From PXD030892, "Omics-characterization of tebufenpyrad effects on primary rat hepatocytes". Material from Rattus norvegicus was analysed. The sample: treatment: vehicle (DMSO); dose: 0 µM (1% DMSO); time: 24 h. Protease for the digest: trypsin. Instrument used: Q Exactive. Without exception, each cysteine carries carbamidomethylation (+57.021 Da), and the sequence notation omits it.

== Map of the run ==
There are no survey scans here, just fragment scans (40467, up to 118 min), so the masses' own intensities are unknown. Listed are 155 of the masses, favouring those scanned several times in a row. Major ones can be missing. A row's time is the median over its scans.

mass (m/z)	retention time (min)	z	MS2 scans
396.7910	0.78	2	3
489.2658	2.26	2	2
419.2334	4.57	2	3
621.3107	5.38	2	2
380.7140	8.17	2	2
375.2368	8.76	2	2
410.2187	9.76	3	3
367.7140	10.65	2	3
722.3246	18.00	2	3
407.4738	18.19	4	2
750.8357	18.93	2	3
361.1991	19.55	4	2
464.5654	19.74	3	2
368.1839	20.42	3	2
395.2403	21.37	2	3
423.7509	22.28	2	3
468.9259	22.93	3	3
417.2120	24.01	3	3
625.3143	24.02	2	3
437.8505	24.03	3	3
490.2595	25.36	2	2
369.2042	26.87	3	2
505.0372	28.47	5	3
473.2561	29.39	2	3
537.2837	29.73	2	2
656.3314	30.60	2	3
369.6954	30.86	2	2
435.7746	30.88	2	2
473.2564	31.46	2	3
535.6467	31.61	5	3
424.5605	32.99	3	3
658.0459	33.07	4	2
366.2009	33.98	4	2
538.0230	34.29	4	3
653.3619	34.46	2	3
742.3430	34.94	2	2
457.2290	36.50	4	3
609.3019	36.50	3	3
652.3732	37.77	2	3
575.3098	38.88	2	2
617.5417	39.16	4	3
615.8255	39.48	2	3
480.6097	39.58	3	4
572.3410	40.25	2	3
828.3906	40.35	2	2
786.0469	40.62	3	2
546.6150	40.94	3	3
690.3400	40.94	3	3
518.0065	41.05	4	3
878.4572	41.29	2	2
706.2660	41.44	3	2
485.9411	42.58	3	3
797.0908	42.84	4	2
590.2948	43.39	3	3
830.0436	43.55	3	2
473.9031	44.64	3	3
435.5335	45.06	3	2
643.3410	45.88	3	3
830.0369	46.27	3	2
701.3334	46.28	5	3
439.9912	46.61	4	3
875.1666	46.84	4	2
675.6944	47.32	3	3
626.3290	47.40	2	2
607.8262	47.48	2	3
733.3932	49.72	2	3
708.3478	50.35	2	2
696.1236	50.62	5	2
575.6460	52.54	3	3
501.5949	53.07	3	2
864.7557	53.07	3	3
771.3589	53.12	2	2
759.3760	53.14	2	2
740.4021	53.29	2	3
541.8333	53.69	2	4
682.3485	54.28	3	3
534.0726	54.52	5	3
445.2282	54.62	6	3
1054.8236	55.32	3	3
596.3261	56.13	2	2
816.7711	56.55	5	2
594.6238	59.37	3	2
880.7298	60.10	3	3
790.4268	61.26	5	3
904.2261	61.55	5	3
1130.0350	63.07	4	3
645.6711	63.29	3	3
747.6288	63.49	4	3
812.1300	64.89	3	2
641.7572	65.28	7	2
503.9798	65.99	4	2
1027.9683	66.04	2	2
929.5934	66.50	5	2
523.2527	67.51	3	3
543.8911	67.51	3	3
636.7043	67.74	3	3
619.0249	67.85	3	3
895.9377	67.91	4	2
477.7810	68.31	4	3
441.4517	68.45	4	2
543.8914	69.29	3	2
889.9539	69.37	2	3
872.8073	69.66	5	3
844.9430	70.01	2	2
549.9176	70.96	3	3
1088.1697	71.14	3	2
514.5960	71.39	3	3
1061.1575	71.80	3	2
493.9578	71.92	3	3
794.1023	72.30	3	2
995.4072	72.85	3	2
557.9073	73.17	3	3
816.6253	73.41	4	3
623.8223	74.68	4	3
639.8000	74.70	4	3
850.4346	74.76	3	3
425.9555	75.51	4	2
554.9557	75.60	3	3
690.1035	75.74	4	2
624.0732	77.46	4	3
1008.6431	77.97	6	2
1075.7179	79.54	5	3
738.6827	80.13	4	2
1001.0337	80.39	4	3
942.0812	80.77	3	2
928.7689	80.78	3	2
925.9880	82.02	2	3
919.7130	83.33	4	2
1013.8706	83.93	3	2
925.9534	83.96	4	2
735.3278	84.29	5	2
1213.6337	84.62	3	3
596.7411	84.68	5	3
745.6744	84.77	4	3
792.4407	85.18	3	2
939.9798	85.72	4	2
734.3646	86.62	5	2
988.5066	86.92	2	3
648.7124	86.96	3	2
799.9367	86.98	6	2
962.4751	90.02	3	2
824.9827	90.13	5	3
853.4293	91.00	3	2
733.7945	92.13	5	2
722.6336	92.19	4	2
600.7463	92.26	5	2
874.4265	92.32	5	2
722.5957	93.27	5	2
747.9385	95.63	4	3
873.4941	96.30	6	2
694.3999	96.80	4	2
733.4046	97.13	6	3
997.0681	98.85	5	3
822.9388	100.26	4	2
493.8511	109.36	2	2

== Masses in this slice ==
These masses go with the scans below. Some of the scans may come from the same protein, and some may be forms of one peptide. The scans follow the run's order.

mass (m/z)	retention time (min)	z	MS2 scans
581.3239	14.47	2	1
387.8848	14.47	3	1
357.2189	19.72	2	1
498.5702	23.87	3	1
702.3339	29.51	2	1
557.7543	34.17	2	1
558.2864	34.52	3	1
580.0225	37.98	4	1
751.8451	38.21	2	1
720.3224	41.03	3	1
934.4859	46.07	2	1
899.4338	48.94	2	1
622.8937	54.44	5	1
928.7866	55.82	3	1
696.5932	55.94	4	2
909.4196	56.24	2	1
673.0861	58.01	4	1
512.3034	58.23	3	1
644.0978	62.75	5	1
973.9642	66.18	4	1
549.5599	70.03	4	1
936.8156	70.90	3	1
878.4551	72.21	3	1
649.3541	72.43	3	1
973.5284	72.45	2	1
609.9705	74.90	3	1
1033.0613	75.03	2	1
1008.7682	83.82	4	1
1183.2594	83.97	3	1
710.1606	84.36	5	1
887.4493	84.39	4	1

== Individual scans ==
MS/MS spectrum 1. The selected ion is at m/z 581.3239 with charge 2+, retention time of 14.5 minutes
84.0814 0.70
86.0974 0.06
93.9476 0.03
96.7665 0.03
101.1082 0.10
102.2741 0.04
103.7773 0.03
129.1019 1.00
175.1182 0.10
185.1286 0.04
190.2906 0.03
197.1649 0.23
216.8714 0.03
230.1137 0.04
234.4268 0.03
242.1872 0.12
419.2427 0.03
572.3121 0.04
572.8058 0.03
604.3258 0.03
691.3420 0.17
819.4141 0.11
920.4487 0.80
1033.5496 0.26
Sequences that fit:
* KITQSNAIMR 99%
Source protein: Glutathione S-transferase Mu 1 (Gstm1, P04905)
Matched peaks:
- 84.0814: immonium K-NH3
- 86.0974: immonium L/I
- 101.1082: a1
- 175.1182: y1
- 185.1286: internal AI
- 230.1137: internal TQ
- 242.1872: b2
- 419.2427: y3
- 572.3121: precursor-H2O^2
- 572.8058: precursor-NH3^2
- 604.3258: y5
- 691.3420: y6
- 819.4141: y7
- 920.4487: y8
- 1033.5496: y9

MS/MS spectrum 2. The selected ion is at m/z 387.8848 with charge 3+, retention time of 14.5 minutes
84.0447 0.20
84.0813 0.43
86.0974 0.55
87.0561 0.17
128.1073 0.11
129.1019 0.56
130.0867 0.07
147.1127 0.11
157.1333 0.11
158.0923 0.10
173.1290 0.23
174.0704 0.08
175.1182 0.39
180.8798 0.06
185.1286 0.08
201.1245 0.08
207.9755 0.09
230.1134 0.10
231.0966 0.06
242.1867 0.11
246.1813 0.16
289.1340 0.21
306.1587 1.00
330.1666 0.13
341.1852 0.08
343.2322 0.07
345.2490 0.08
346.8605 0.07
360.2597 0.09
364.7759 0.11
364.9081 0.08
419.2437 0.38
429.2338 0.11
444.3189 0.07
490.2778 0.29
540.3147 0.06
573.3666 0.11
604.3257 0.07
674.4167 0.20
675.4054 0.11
Same neutral mass as scan 1, at another charge and at about the same time. Recurring here: scan 1's b2, y1, y3 and y5.
Sequences that fit:
* KITQSNAIMR 99%
Source protein: Glutathione S-transferase Mu 1 (Gstm1, P04905)
Matched peaks:
- 84.0447: immonium Q-NH3
- 84.0813: immonium K-NH3
- 86.0974: immonium L/I
- 87.0561: immonium N
- 157.1333: internal AI-CO
- 158.0923: y1-NH3
- 175.1182: y1
- 185.1286: internal AI
- 230.1134: internal TQ
- 242.1867: b2
- 289.1340: y2-NH3
- 306.1587: y2
- 343.2322: b3
- 419.2437: y3
- 490.2778: y4
- 540.3147: b5-H2O
- 604.3257: y5
Likely co-fragmented peptide: VTEVVVK [z=2] - y1 147.1127, b2 201.1245, y2 246.1813, b3 330.1666, y3 345.2490, b4 429.2338, y4 444.3189

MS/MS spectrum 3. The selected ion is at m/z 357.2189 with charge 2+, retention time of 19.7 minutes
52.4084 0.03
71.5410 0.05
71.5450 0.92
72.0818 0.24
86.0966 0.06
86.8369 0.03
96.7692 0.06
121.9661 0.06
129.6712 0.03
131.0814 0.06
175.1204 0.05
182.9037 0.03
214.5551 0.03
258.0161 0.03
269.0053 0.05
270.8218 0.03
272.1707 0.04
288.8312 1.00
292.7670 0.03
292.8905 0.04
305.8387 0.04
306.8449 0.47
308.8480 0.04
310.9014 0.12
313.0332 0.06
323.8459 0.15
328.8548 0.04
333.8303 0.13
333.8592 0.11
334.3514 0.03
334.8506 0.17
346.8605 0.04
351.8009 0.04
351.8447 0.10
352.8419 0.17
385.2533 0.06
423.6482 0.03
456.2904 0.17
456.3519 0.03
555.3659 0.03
Sequences that fit:
* GTVAIPR 65%
* TVGALPR 15%
* other 20%
The evidence is split between these peptides.
Source protein: Mannose-binding protein A (Mbl1, P19999), if the peptide is right
Matched peaks (best match):
- 72.0818: immonium V
- 86.0966: immonium L/I
- 131.0814: a2
- 175.1204: y1
- 272.1707: y2
- 385.2533: y3
- 456.2904: y4
- 555.3659: y5

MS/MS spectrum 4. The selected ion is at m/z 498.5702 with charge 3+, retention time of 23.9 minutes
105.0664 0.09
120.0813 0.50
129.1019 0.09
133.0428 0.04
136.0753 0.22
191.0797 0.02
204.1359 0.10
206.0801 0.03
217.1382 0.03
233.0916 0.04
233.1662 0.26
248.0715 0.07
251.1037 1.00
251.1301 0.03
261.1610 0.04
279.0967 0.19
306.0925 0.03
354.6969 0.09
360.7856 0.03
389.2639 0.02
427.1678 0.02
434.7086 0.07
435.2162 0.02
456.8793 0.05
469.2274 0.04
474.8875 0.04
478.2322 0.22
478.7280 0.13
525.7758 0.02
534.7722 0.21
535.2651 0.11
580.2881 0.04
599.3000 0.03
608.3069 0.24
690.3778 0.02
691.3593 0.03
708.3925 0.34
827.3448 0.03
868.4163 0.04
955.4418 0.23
Sequences that fit:
* DYFISCPGRGHGK 99%
Source protein: Hemopexin (Hpx, P20059)
Matched peaks:
- 120.0813: immonium F
- 129.1019: y1-H2O
- 133.0428: immonium C(cam)
- 136.0753: immonium Y
- 204.1359: y2
- 233.1662: internal FI-CO
- 248.0715: internal SC
- 251.1037: a2
- 261.1610: internal FI
- 279.0967: b2
- 354.6969: y7^2
- 434.7086: y8^2
- 469.2274: y9-H2O^2
- 478.2322: y9^2
- 525.7758: y10-H2O^2
- 534.7722: y10^2
- 599.3000: y11-H2O^2
- 608.3069: y11^2
- 691.3593: y7-NH3
- 708.3925: y7
- 868.4163: y8
- 955.4418: y9

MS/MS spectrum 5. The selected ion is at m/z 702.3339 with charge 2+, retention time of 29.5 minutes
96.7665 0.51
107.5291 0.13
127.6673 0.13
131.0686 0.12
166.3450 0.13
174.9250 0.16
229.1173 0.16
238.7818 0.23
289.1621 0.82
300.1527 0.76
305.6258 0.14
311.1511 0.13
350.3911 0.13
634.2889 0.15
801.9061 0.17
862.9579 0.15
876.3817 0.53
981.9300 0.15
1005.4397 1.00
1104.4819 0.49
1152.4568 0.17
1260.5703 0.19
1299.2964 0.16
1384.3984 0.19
Sequences that fit:
* ADIVENQVMDNR 90%
Source protein: Glutathione S-transferase Mu 1 (Gstm1, P04905)
Matched peaks:
- 289.1621: y2
- 300.1527: b3
- 634.2889: y5
- 1005.4397: y8

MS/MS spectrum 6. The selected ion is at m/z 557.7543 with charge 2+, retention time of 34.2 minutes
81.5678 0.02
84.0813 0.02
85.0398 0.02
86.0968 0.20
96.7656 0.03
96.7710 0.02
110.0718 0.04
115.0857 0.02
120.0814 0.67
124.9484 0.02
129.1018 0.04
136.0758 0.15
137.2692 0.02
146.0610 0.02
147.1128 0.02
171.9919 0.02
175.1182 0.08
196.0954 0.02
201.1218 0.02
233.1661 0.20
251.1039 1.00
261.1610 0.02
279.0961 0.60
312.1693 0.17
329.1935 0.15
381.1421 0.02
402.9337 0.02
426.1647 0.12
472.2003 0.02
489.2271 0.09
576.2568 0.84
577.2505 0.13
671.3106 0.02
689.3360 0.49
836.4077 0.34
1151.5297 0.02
Compared with scan 4, the neutral mass is about 379.19 Da lighter. Shared peaks include that scan's b2. Shifted by that mass: that scan's y7 to 329.1935 (y3 here), y8 to 489.2271 (y4 here), y9 to 576.2568 (y5 here).
Sequences that fit:
* DYFISCPGR 99%
Source protein: Hemopexin (Hpx, P20059)
Matched peaks:
- 86.0968: immonium L/I
- 120.0814: immonium F
- 136.0758: immonium Y
- 175.1182: y1
- 201.1218: internal IS
- 233.1661: internal FI-CO
- 251.1039: a2
- 261.1610: internal FI
- 279.0961: b2
- 312.1693: y3-NH3
- 329.1935: y3
- 426.1647: b3
- 472.2003: y4-NH3
- 489.2271: y4
- 576.2568: y5
- 689.3360: y6
- 836.4077: y7

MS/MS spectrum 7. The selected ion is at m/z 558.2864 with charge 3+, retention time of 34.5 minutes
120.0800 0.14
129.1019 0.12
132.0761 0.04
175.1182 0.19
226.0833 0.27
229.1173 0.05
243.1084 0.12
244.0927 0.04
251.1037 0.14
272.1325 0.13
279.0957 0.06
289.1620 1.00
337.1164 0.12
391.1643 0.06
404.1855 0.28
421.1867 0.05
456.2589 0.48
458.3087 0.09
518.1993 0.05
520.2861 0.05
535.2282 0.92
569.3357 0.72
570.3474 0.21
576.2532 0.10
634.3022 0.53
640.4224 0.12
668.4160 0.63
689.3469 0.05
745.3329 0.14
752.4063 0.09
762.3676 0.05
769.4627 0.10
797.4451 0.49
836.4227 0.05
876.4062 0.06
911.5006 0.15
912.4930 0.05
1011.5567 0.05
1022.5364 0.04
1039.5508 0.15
Compared with scan 5, the neutral mass is about 269.18 Da heavier. Recurring here: that scan's y2 and y5. Shifted by that mass: scan 5's b3 to 569.3357 (b5 here).
Sequences that fit:
* IRADIVENQVMDNR 99%
Source protein: Glutathione S-transferase Mu 1 (Gstm1, P04905)
Matched peaks:
- 175.1182: y1
- 226.0833: internal EN-H2O
- 229.1173: internal DI
- 243.1084: internal NQ
- 244.0927: internal EN
- 272.1325: y2-NH3
- 289.1620: y2
- 404.1855: y3
- 456.2589: b4
- 518.1993: y4-NH3
- 520.2861: b9^2
- 535.2282: y4
- 569.3357: b5
- 634.3022: y5
- 668.4160: b6
- 745.3329: y6-NH3
- 762.3676: y6
- 769.4627: a7
- 797.4451: b7
- 876.4062: y7
- 911.5006: b8
- 1011.5567: a9
- 1022.5364: b9-NH3
- 1039.5508: b9

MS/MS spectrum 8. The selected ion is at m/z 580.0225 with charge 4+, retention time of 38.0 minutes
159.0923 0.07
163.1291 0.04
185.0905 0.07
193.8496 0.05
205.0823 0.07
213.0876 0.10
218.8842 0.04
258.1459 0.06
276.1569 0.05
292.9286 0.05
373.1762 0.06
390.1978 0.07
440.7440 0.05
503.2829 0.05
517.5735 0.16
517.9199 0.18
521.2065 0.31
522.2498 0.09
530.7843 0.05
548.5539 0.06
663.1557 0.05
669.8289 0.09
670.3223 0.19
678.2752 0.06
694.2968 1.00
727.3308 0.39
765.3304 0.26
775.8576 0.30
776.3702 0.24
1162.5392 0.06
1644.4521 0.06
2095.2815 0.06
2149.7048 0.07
Sequences that fit:
* RYAMGDAPDYDRSQWLNEK picked at isotope +2 99%
Source protein: Glutathione S-transferase Mu 1 (Gstm1, P04905)
Matched peaks:
- 159.0923: immonium W
- 185.0905: internal PD-CO
- 213.0876: internal PD
- 258.1459: y2-H2O
- 276.1569: y2
- 373.1762: y3-NH3
- 390.1978: y3
- 503.2829: y4
- 517.5735: y12^3
- 522.2498: b4
- 530.7843: y8^2
- 669.8289: y10^2
- 694.2968: b6
- 727.3308: y11^2
- 765.3304: b7
- 775.8576: y12^2

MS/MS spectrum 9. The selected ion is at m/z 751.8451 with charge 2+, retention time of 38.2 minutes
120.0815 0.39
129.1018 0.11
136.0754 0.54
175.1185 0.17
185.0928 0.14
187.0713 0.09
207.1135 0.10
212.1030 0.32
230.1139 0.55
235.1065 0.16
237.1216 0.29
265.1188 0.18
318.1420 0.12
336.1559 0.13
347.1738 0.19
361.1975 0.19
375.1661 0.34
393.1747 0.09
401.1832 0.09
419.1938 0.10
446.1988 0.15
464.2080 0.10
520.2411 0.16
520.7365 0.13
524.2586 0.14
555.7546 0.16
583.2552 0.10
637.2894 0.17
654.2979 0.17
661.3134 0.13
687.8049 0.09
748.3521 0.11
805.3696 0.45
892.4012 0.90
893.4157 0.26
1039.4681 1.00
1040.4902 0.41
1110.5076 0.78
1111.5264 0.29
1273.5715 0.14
Sequences that fit:
* GATYAFSGSHYWR 99%
Source protein: Hemopexin (Hpx, P20059)
Matched peaks:
- 120.0815: immonium F
- 136.0754: immonium Y
- 175.1185: y1
- 207.1135: internal YA-CO
- 212.1030: b3-H2O
- 230.1139: b3
- 235.1065: internal YA
- 237.1216: internal TY-CO
- 265.1188: internal TY
- 318.1420: internal ATY-H2O
- 336.1559: internal ATY
- 361.1975: y2
- 375.1661: b4-H2O
- 393.1747: b4
- 446.1988: b5-H2O
- 464.2080: b5
- 520.2411: y8^2
- 524.2586: y3
- 555.7546: y9^2
- 637.2894: y10^2
- 661.3134: y4
- 687.8049: y11^2
- 748.3521: y5
- 805.3696: y6
- 892.4012: y7
- 1039.4681: y8
- 1110.5076: y9
- 1273.5715: y10

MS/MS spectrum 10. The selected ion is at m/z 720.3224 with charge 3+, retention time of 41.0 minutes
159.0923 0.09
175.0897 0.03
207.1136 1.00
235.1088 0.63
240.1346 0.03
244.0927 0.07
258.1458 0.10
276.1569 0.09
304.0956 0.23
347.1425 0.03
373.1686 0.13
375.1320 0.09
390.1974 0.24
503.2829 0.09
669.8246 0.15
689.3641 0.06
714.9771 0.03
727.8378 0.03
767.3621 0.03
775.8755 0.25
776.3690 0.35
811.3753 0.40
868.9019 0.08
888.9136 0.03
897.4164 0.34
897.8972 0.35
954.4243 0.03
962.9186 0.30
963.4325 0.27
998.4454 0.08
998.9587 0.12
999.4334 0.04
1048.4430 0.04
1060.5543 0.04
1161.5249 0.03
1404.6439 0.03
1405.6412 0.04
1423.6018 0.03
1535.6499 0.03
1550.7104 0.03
Sequences that fit:
* YAMGDAPDYDRSQWLNEK 99%
Source protein: Glutathione S-transferase Mu 1 (Gstm1, P04905)
Matched peaks:
- 159.0923: immonium W
- 207.1136: a2
- 235.1088: b2
- 244.0927: internal NE
- 258.1458: y2-H2O
- 276.1569: y2
- 304.0956: internal MGD
- 373.1686: y3-NH3
- 375.1320: internal AMGD
- 390.1974: y3
- 503.2829: y4
- 669.8246: y10^2
- 689.3641: y5
- 767.3621: y12-NH3^2
- 775.8755: y12^2
- 811.3753: y13^2
- 868.9019: y14^2
- 897.4164: y15^2
- 954.4243: y16-NH3^2
- 962.9186: y16^2
- 998.4454: y17^2
- 1060.5543: y8
- 1550.7104: y12

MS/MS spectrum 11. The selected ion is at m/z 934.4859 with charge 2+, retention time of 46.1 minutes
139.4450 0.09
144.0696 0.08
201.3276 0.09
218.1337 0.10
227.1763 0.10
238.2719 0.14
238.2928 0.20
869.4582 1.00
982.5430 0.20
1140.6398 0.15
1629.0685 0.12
Sequences that fit:
* ILEDQESALPAAMVQPR 90%
Source protein: 6-phosphogluconolactonase (Pgls, P85971)
Matched peaks:
- 227.1763: b2
- 869.4582: y8
- 982.5430: y9
- 1140.6398: y11

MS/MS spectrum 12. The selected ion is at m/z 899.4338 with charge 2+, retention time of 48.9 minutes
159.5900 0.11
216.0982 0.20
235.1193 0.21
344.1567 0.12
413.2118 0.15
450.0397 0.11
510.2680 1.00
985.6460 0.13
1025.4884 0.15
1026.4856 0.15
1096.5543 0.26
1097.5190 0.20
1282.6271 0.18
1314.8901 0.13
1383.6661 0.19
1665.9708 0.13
Sequences that fit:
* SGAQATWAELSWPHEK 99%
Source protein: Hemopexin (Hpx, P20059)
Matched peaks:
- 216.0982: b3
- 235.1193: internal PH
- 344.1567: b4
- 413.2118: y3
- 510.2680: y4
- 1025.4884: y8
- 1026.4856: y8 isotope
- 1096.5543: y9
- 1282.6271: y10
- 1383.6661: y11

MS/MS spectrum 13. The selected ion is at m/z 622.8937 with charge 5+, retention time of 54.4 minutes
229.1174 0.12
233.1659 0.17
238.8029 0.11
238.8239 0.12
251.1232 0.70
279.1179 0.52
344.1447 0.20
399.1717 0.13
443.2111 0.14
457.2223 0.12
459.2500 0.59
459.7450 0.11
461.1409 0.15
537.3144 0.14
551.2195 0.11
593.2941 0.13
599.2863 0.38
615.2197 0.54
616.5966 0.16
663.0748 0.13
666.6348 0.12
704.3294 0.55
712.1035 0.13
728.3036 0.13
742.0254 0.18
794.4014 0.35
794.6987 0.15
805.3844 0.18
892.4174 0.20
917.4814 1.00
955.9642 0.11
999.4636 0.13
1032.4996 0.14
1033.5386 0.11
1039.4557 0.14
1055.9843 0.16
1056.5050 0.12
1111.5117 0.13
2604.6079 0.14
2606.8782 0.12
Sequences that fit:
* CNADPGLSALLSDHRGATYAFSGSHYWR picked at isotope +1 90%
Source protein: Hemopexin (Hpx, P20059)
Matched peaks:
- 461.1409: b4
- 599.2863: y15^3
- 615.2197: b6
- 666.6348: y17^3
- 704.3294: y18^3
- 728.3036: b7
- 742.0254: y19^3
- 805.3844: y6
- 892.4174: y7
- 999.4636: b10
- 1039.4557: y8
- 1055.9843: y18^2

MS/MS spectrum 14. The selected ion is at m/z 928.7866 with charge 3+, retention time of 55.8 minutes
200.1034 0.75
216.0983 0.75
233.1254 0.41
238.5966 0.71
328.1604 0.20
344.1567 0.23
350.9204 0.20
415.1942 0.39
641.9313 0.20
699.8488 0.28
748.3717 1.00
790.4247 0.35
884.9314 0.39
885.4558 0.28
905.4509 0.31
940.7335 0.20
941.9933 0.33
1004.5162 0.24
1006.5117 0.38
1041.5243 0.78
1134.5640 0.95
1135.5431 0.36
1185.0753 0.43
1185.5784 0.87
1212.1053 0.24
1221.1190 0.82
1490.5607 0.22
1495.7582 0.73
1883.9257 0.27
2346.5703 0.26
Sequences that fit:
* SGAQATWAELSWPHEKVDGALCLEK picked at isotope +1 90%
Source protein: Hemopexin (Hpx, P20059)
Matched peaks:
- 200.1034: internal AQ
- 216.0983: b3
- 328.1604: internal GAQA
- 344.1567: b4
- 415.1942: b5
- 699.8488: y12^2
- 748.3717: y13^2
- 790.4247: y7
- 884.9314: y15^2
- 905.4509: y8
- 1004.5162: y9
- 1041.5243: y18^2
- 1134.5640: y19^2
- 1185.0753: y20^2
- 1185.5784: y20^2 isotope
- 1212.1053: y21-NH3^2
- 1495.7582: y13

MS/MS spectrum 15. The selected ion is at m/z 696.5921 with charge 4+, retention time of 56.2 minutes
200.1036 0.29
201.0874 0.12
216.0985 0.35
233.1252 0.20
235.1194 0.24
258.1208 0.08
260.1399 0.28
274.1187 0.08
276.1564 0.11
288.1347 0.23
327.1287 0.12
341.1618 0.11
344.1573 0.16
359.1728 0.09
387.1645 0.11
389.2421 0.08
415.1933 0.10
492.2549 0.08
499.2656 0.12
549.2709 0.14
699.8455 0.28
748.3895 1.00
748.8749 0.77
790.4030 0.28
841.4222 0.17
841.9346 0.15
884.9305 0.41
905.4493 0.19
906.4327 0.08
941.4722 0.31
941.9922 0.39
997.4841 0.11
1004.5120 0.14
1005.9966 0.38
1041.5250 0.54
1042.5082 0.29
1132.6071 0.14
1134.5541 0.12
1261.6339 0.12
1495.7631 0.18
Relative to scan 12, the neutral mass is about 985.49 Da heavier. Shared peaks include that scan's b3 and b4. Moved by the same mass: scan 12's y4 to 1495.7631 (y13 here).
Sequences that fit:
* SGAQATWAELSWPHEKVDGALCLEK 99%
Source protein: Hemopexin (Hpx, P20059)
Matched peaks:
- 200.1036: internal AQ
- 201.0874: internal AE
- 216.0985: b3
- 235.1194: internal PH
- 260.1399: internal TW-CO
- 274.1187: internal SW
- 276.1564: y2
- 288.1347: internal TW
- 327.1287: b4-NH3
- 341.1618: internal ATW-H2O
- 344.1573: b4
- 359.1728: internal ATW
- 387.1645: internal WAE
- 389.2421: y3
- 415.1933: b5
- 492.2549: internal PHEK
- 499.2656: y13^3
- 549.2709: y4
- 699.8455: y12^2
- 748.3895: y13^2
- 790.4030: y7
- 841.4222: y14^2
- 884.9305: y15^2
- 905.4493: y8
- 941.4722: y16^2
- 997.4841: b18^2
- 1004.5120: y9
- 1005.9966: y17^2
- 1041.5250: y18^2
- 1132.6071: y10
- 1134.5541: y19^2
- 1261.6339: y11
- 1495.7631: y13

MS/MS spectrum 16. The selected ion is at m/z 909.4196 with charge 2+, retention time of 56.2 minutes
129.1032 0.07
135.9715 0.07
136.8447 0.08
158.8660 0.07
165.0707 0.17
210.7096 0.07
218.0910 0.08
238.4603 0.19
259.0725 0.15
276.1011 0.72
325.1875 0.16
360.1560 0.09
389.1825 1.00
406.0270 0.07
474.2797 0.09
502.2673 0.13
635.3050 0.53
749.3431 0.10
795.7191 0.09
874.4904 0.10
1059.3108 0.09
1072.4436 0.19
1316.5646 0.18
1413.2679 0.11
Sequences that fit:
* M[Oxidation]QLIMLCYNPDFEK 90%
Source protein: Glutathione S-transferase Mu 1 (Gstm1, P04905)
Matched peaks:
- 129.1032: y1-H2O
- 259.0725: b2-NH3
- 276.1011: b2
- 325.1875: b3-CH4SO
- 360.1560: internal PDF
- 389.1825: b3
- 502.2673: b4
- 635.3050: y5
- 749.3431: y6
- 1072.4436: y8
- 1316.5646: y10

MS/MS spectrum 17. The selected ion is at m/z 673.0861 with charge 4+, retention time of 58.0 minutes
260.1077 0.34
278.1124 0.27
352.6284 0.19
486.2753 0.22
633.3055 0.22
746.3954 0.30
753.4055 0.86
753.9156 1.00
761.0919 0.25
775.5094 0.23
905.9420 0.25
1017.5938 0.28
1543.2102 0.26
Sequences that fit:
* MQLIM[Oxidation]LCYNPDFEKQKPEFLK picked at isotope +1 85%
* other 15%
Source protein: Glutathione S-transferase Mu 1 (Gstm1, P04905)
Matched peaks:
- 260.1077: b2
- 278.1124: internal YN
- 486.2753: b4
- 633.3055: b5
- 746.3954: b6
- 753.4055: y12^2

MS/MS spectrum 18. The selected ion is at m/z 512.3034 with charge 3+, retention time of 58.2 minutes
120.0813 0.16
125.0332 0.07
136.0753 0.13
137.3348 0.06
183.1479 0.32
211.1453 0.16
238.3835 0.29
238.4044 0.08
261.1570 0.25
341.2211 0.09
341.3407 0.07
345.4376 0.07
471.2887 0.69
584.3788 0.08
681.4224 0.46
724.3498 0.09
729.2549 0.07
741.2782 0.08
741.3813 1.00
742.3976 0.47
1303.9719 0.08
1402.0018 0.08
Sequences that fit:
* NRIEIDIPLPLGGK 90%
Source protein: Apolipoprotein B-100 (Apob, Q7TMA5)
Matched peaks:
- 183.1479: internal IP-CO
- 211.1453: internal IP
- 261.1570: y3
- 341.2211: y7^2
- 471.2887: y5
- 584.3788: y6
- 681.4224: y7
- 724.3498: b6-NH3
- 741.3813: b6

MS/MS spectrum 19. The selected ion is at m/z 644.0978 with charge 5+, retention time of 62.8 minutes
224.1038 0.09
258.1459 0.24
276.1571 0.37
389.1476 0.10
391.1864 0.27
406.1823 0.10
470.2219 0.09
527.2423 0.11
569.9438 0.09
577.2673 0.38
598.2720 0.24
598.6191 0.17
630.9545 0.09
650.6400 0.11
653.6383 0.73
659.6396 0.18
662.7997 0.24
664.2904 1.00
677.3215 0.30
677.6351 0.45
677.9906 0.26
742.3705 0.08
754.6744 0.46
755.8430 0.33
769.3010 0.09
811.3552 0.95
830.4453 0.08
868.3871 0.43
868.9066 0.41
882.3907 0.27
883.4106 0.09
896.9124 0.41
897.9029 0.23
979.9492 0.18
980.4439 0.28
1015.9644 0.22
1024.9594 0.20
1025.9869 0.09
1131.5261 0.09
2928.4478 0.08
Sequences that fit:
* DGWHSWPIAHHWPQGPSAVDAAFSWDEK picked at isotope +2 90%
Source protein: Hemopexin (Hpx, P20059)
Matched peaks:
- 258.1459: y2-H2O
- 276.1571: y2
- 391.1864: y3
- 406.1823: y6^2
- 470.2219: internal PSAVD
- 577.2673: y4
- 598.2720: b15^3
- 659.6396: b17^3
- 662.7997: b11^2
- 664.2904: y5
- 742.3705: internal PIAHHW
- 754.6744: b20^3
- 755.8430: b12^2
- 769.3010: b6
- 811.3552: y6
- 868.3871: b14^2
- 882.3907: y7
- 896.9124: b15^2
- 979.9492: b17-H2O^2
- 980.4439: b26^3
- 1015.9644: b18-NH3^2
- 1131.5261: b20^2

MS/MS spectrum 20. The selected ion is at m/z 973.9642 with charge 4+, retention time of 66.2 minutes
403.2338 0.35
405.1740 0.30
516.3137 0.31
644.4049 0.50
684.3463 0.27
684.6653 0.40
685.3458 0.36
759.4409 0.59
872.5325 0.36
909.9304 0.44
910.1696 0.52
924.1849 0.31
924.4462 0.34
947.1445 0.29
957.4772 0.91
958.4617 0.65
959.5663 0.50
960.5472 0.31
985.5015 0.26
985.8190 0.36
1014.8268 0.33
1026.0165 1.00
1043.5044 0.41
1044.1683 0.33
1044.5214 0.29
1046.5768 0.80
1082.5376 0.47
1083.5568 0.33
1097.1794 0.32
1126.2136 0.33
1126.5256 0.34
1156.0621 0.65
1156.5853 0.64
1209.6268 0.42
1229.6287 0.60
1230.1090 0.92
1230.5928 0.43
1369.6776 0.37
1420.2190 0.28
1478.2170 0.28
Sequences that fit:
* SLGPYSCSSN[Deamidated]GPNLFFIHGPNLYCYSSIDKLNAAK 70%
* SLGPYSCSSNGPNLFFIHGPNLYCYSSIDKLNAAK picked at isotope +1 5%
* other 25%
The 1 Da shift has two readings: isotope or deamidation.
Source protein: Hemopexin (Hpx, P20059), if the peptide is right
Matched peaks (best match):
- 403.2338: y4
- 516.3137: y5
- 644.4049: y6
- 684.3463: y18^3
- 685.3458: y12^2
- 759.4409: y7
- 872.5325: y8
- 947.1445: y25^3
- 957.4772: y17^2
- 959.5663: y9
- 985.5015: y26^3
- 1026.0165: y18^2
- 1043.5044: y28^3
- 1046.5768: y10
- 1082.5376: y19^2
- 1126.5256: b30^3
- 1156.0621: y20^2
- 1209.6268: y11
- 1229.6287: y21^2
- 1369.6776: y12
- 1420.2190: y25^2

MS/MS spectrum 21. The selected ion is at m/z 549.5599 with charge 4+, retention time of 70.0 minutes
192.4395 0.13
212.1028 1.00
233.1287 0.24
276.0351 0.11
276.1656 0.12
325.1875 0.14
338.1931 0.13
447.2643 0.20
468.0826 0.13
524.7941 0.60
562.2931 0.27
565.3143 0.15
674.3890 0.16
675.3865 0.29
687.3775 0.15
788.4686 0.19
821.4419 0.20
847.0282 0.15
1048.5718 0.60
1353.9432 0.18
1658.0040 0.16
Sequences that fit:
* FKLGLDFPNLPYLIDGSRK picked at isotope +2 85%
* other 15%
Source protein: Glutathione S-transferase Mu 1 (Gstm1, P04905)
Matched peaks:
- 212.1028: internal PN
- 276.1656: b2
- 325.1875: internal PNL
- 338.1931: y6^2
- 447.2643: y4
- 524.7941: y9^2
- 562.2931: y5
- 674.3890: b6
- 675.3865: y6
- 788.4686: y7
- 821.4419: b7
- 1048.5718: y9

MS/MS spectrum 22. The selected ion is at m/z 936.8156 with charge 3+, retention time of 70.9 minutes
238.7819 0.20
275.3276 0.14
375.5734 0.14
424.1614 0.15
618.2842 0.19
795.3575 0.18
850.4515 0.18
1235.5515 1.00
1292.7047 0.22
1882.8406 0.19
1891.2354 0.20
Sequences that fit:
* LPIPDSQVLTIDPALPVEDAAEDYAR 60%
* other 40%
Source protein: 6-phosphogluconolactonase (Pgls, P85971), if the peptide is right
Matched peaks:
- 618.2842: y11^2
- 795.3575: y7
- 850.4515: b8
- 1235.5515: y11
- 1292.7047: b12

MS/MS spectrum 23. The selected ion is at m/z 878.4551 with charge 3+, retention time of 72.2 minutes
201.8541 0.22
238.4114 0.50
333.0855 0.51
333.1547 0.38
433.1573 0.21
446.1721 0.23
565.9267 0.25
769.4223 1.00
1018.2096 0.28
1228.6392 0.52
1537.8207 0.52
Sequences that fit: unknown

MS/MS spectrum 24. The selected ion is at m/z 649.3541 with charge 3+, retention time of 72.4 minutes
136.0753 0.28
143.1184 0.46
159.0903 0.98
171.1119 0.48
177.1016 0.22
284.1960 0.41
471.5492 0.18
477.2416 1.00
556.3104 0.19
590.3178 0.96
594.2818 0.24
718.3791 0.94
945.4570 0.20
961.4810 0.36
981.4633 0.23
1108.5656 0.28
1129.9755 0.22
Sequences that fit:
* AVIVVQDIFGWQLSNTR 90%
Source protein: Carboxymethylenebutenolidase homolog (Cmbl, Q7TP52)
Matched peaks:
- 143.1184: a2
- 159.0903: immonium W
- 171.1119: b2
- 284.1960: b3
- 477.2416: y4
- 590.3178: y5
- 718.3791: y6
- 961.4810: y8
- 1108.5656: y9

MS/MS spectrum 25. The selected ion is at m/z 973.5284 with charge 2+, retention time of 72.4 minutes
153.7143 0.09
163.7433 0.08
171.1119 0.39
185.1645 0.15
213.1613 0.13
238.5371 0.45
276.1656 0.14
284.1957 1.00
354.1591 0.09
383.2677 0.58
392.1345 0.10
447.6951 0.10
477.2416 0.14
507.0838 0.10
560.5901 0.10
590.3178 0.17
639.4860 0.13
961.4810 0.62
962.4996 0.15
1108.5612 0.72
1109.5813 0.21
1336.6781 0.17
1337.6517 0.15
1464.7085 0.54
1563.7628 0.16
Same neutral mass as scan 24, at another charge and at about the same time. Shared peaks include scan 24's b2, b3, y4, y5, y8 and y9.
Sequences that fit:
* AVIVVQDIFGWQLSNTR 99%
Source protein: Carboxymethylenebutenolidase homolog (Cmbl, Q7TP52)
Matched peaks:
- 171.1119: b2
- 276.1656: y2
- 284.1957: b3
- 383.2677: b4
- 477.2416: y4
- 590.3178: y5
- 961.4810: y8
- 1108.5612: y9
- 1336.6781: y11
- 1464.7085: y12
- 1563.7628: y13

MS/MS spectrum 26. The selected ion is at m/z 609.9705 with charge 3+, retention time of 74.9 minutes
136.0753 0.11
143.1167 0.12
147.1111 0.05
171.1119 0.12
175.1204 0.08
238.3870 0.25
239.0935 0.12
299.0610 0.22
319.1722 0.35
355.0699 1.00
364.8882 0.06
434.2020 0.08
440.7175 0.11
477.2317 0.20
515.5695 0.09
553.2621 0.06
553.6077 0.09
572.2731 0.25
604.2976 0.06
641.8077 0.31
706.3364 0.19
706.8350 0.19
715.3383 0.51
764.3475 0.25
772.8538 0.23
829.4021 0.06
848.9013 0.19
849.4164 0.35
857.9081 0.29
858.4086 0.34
Sequences that fit:
* LGLDFPNLPYLIDGSR, carrying a calcium ion in place of two protons (+37.947 Da) at an undetermined site 40%
* other 60%
Source protein: Glutathione S-transferase Mu 1 (Gstm1, P04905), if the peptide is right
Matched peaks:
- 136.0753: immonium Y
- 143.1167: a2
- 171.1119: b2
- 175.1204: y1
- 319.1722: y3
- 515.5695: y13^3
- 572.2731: y15^3
- 604.2976: precursor-NH3^3
- 641.8077: y11^2
- 706.3364: y12-H2O^2
- 706.8350: y12-NH3^2
- 715.3383: y12^2
- 764.3475: y13-NH3^2
- 772.8538: y13^2
- 829.4021: y14^2
- 848.9013: y15-H2O^2
- 857.9081: y15^2
- 858.4086: y15^2 isotope

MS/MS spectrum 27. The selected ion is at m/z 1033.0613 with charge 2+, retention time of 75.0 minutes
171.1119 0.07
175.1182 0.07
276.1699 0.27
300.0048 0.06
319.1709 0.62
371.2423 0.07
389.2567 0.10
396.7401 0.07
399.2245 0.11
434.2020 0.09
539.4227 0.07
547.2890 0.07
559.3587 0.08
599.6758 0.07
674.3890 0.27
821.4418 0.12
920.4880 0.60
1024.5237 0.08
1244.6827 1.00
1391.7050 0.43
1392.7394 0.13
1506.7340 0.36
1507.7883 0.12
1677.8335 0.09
Sequences that fit:
* FKLGLDFPNLPYLIDGSR 99%
Source protein: Glutathione S-transferase Mu 1 (Gstm1, P04905)
Matched peaks:
- 171.1119: internal LG
- 175.1182: y1
- 276.1699: b2
- 319.1709: y3
- 371.2423: b3-H2O
- 389.2567: b3
- 399.2245: internal LGLD
- 434.2020: y4
- 547.2890: y5
- 559.3587: b5
- 674.3890: b6
- 821.4418: b7
- 920.4880: y8
- 1244.6827: y11
- 1391.7050: y12
- 1506.7340: y13

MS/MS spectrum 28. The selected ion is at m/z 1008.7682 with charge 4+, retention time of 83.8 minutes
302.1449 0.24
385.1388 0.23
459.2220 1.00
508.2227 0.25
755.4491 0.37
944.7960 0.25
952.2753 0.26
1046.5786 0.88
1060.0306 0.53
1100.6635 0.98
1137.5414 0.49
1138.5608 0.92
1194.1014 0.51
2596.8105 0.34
Sequences that fit:
* QAFQGDTVPVFDLLILGVGPDGHTCSLFPGHPLLQER picked at isotope +1 55%
* other 45%
Source protein: 6-phosphogluconolactonase (Pgls, P85971), if the peptide is right
Matched peaks:
- 459.2220: internal PVFD
- 508.2227: internal CSLF
- 755.4491: y6
- 1046.5786: y9
- 1137.5414: y21^2
- 1194.1014: y22^2

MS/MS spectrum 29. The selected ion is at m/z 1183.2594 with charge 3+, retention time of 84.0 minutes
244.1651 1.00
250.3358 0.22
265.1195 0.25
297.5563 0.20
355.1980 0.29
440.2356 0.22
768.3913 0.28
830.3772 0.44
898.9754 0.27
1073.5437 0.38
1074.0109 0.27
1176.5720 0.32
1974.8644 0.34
Sequences that fit:
* RPWFAGDKVTYVDFLAYDILDQYHIFEPK picked at isotope +1 55%
* other 45%
Source protein: Glutathione S-transferase Mu 1 (Gstm1, P04905), if the peptide is right
Matched peaks:
- 244.1651: y2
- 265.1195: internal TY
- 355.1980: y3-H2O
- 440.2356: b3
- 768.3913: b13^2
- 1176.5720: y9

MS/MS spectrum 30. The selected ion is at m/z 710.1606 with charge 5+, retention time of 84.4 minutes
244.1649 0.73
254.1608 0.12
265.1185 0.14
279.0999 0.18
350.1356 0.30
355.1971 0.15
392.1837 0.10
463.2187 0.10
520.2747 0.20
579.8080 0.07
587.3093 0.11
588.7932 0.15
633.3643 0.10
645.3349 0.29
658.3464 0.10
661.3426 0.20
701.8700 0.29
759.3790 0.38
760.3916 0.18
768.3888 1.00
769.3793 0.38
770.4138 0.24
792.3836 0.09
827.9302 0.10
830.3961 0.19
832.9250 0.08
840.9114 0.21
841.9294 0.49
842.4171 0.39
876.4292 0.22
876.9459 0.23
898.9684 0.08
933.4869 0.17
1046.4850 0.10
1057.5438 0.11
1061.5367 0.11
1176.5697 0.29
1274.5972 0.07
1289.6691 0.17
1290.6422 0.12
Sequences that fit:
* RPWFAGDKVTYVDFLAYDILDQYHIFEPK 99%
Source protein: Glutathione S-transferase Mu 1 (Gstm1, P04905)
Matched peaks:
- 244.1649: y2
- 254.1608: b2
- 265.1185: internal TY
- 279.0999: internal YD
- 350.1356: internal AYD
- 355.1971: y3-H2O
- 392.1837: internal YDI
- 463.2187: internal LAYD
- 520.2747: y4
- 579.8080: b10^2
- 587.3093: b4
- 588.7932: y9^2
- 633.3643: y5
- 645.3349: y10^2
- 658.3464: b5
- 661.3426: b11^2
- 701.8700: y11^2
- 759.3790: y12^2
- 768.3888: b13^2
- 770.4138: y6
- 830.3961: b7
- 832.9250: b14-H2O^2
- 840.9114: y13^2
- 841.9294: b14^2
- 876.4292: y14^2
- 933.4869: y7
- 1057.5438: b9
- 1061.5367: y8
- 1176.5697: y9
- 1289.6691: y10

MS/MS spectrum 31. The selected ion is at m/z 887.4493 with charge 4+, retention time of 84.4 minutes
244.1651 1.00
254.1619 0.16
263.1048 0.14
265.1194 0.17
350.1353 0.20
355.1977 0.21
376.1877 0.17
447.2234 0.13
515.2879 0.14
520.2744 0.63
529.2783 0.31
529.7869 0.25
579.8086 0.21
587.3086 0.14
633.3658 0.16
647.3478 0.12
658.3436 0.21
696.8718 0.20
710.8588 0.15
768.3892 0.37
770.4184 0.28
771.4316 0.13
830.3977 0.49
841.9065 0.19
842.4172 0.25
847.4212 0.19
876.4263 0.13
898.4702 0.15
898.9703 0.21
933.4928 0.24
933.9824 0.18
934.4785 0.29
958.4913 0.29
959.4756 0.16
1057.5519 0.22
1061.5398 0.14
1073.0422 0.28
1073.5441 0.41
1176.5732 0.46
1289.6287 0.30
Same neutral mass as scan 30, at another charge and at about the same time. The peaks in common include scan 30's y2, y4, y5, y6, y7, y8, y9 and y14^2.
Sequences that fit:
* RPWFAGDKVTYVDFLAYDILDQYHIFEPK 99%
Source protein: Glutathione S-transferase Mu 1 (Gstm1, P04905)
Matched peaks:
- 244.1651: y2
- 254.1619: b2
- 263.1048: internal DF
- 265.1194: internal TY
- 350.1353: internal AYD
- 355.1977: y3-H2O
- 376.1877: internal DFL
- 447.2234: internal DFLA
- 520.2744: y4
- 529.2783: b9^2
- 579.8086: b10^2
- 587.3086: b4
- 633.3658: y5
- 658.3436: b5
- 710.8588: b12^2
- 768.3892: b13^2
- 770.4184: y6
- 830.3977: b7
- 841.9065: b14^2
- 876.4263: y14^2
- 898.4702: b15^2
- 898.9703: b15^2 isotope
- 933.4928: y7
- 933.9824: b16^2
- 934.4785: b16^2 isotope
- 958.4913: b8
- 1057.5519: b9
- 1061.5398: y8
- 1073.0422: b18^2
- 1073.5441: b18^2 isotope
- 1176.5732: y9
- 1289.6287: y10

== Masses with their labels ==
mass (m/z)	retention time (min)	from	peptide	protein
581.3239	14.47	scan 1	KITQSNAIMR	Gstm1
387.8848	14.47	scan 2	KITQSNAIMR	Gstm1
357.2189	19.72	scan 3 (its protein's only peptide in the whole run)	GTVAIPR (uncertain)	Mbl1, if the peptide is right (rests on one peptide)
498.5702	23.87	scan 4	DYFISCPGRGHGK	Hpx
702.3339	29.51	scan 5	ADIVENQVMDNR	Gstm1
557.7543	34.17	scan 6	DYFISCPGR	Hpx
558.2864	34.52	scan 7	IRADIVENQVMDNR	Gstm1
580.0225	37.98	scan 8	RYAMGDAPDYDRSQWLNEK picked at isotope +2	Gstm1
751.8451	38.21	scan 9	GATYAFSGSHYWR	Hpx
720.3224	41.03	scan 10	YAMGDAPDYDRSQWLNEK	Gstm1
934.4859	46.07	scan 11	ILEDQESALPAAMVQPR	Pgls
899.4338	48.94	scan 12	SGAQATWAELSWPHEK	Hpx
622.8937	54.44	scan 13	CNADPGLSALLSDHRGATYAFSGSHYWR picked at isotope +1	Hpx
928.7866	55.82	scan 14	SGAQATWAELSWPHEKVDGALCLEK picked at isotope +1	Hpx
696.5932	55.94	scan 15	SGAQATWAELSWPHEKVDGALCLEK	Hpx
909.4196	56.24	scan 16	M[Oxidation]QLIMLCYNPDFEK	Gstm1
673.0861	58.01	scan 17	MQLIM[Oxidation]LCYNPDFEKQKPEFLK picked at isotope +1	Gstm1
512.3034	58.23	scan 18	NRIEIDIPLPLGGK	Apob
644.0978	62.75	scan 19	DGWHSWPIAHHWPQGPSAVDAAFSWDEK picked at isotope +2	Hpx
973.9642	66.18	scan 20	SLGPYSCSSN[Deamidated]GPNLFFIHGPNLYCYSSIDKLNAAK (uncertain)	Hpx, if the peptide is right
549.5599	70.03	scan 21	FKLGLDFPNLPYLIDGSRK picked at isotope +2	Gstm1
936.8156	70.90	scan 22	LPIPDSQVLTIDPALPVEDAAEDYAR (uncertain)	Pgls, if the peptide is right
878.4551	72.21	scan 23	not assigned	-
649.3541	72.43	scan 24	AVIVVQDIFGWQLSNTR	Cmbl
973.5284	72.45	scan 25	AVIVVQDIFGWQLSNTR	Cmbl
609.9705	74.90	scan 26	LGLDFPNLPYLIDGSR plus a calcium ion in place of two protons (+37.947 Da), site not determined (only a guess)	Gstm1, if the peptide is right
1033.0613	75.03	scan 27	FKLGLDFPNLPYLIDGSR	Gstm1
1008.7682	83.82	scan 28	QAFQGDTVPVFDLLILGVGPDGHTCSLFPGHPLLQER picked at isotope +1 (uncertain)	Pgls, if the peptide is right
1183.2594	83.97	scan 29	RPWFAGDKVTYVDFLAYDILDQYHIFEPK picked at isotope +1 (uncertain)	Gstm1, if the peptide is right
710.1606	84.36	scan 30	RPWFAGDKVTYVDFLAYDILDQYHIFEPK	Gstm1
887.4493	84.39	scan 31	RPWFAGDKVTYVDFLAYDILDQYHIFEPK	Gstm1

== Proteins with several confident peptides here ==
- Scans 1, 2, 5, 7, 8, 10, 16, 17, 21, 27, 30 and 31: 10 peptides of Glutathione S-transferase Mu 1 (Gstm1, P04905). These scans cover residues 32-78, 95-129 and 145-173 of its 218 residues. Scans 26 and 29 may belong here too.
- Scans 4, 6, 9, 12, 13, 14, 15 and 19: 7 peptides of Hemopexin (Hpx, P20059). These scans cover residues 225-237, 255-282, 288-315 and 385-409 of its 460 residues. Scan 20 may belong here too.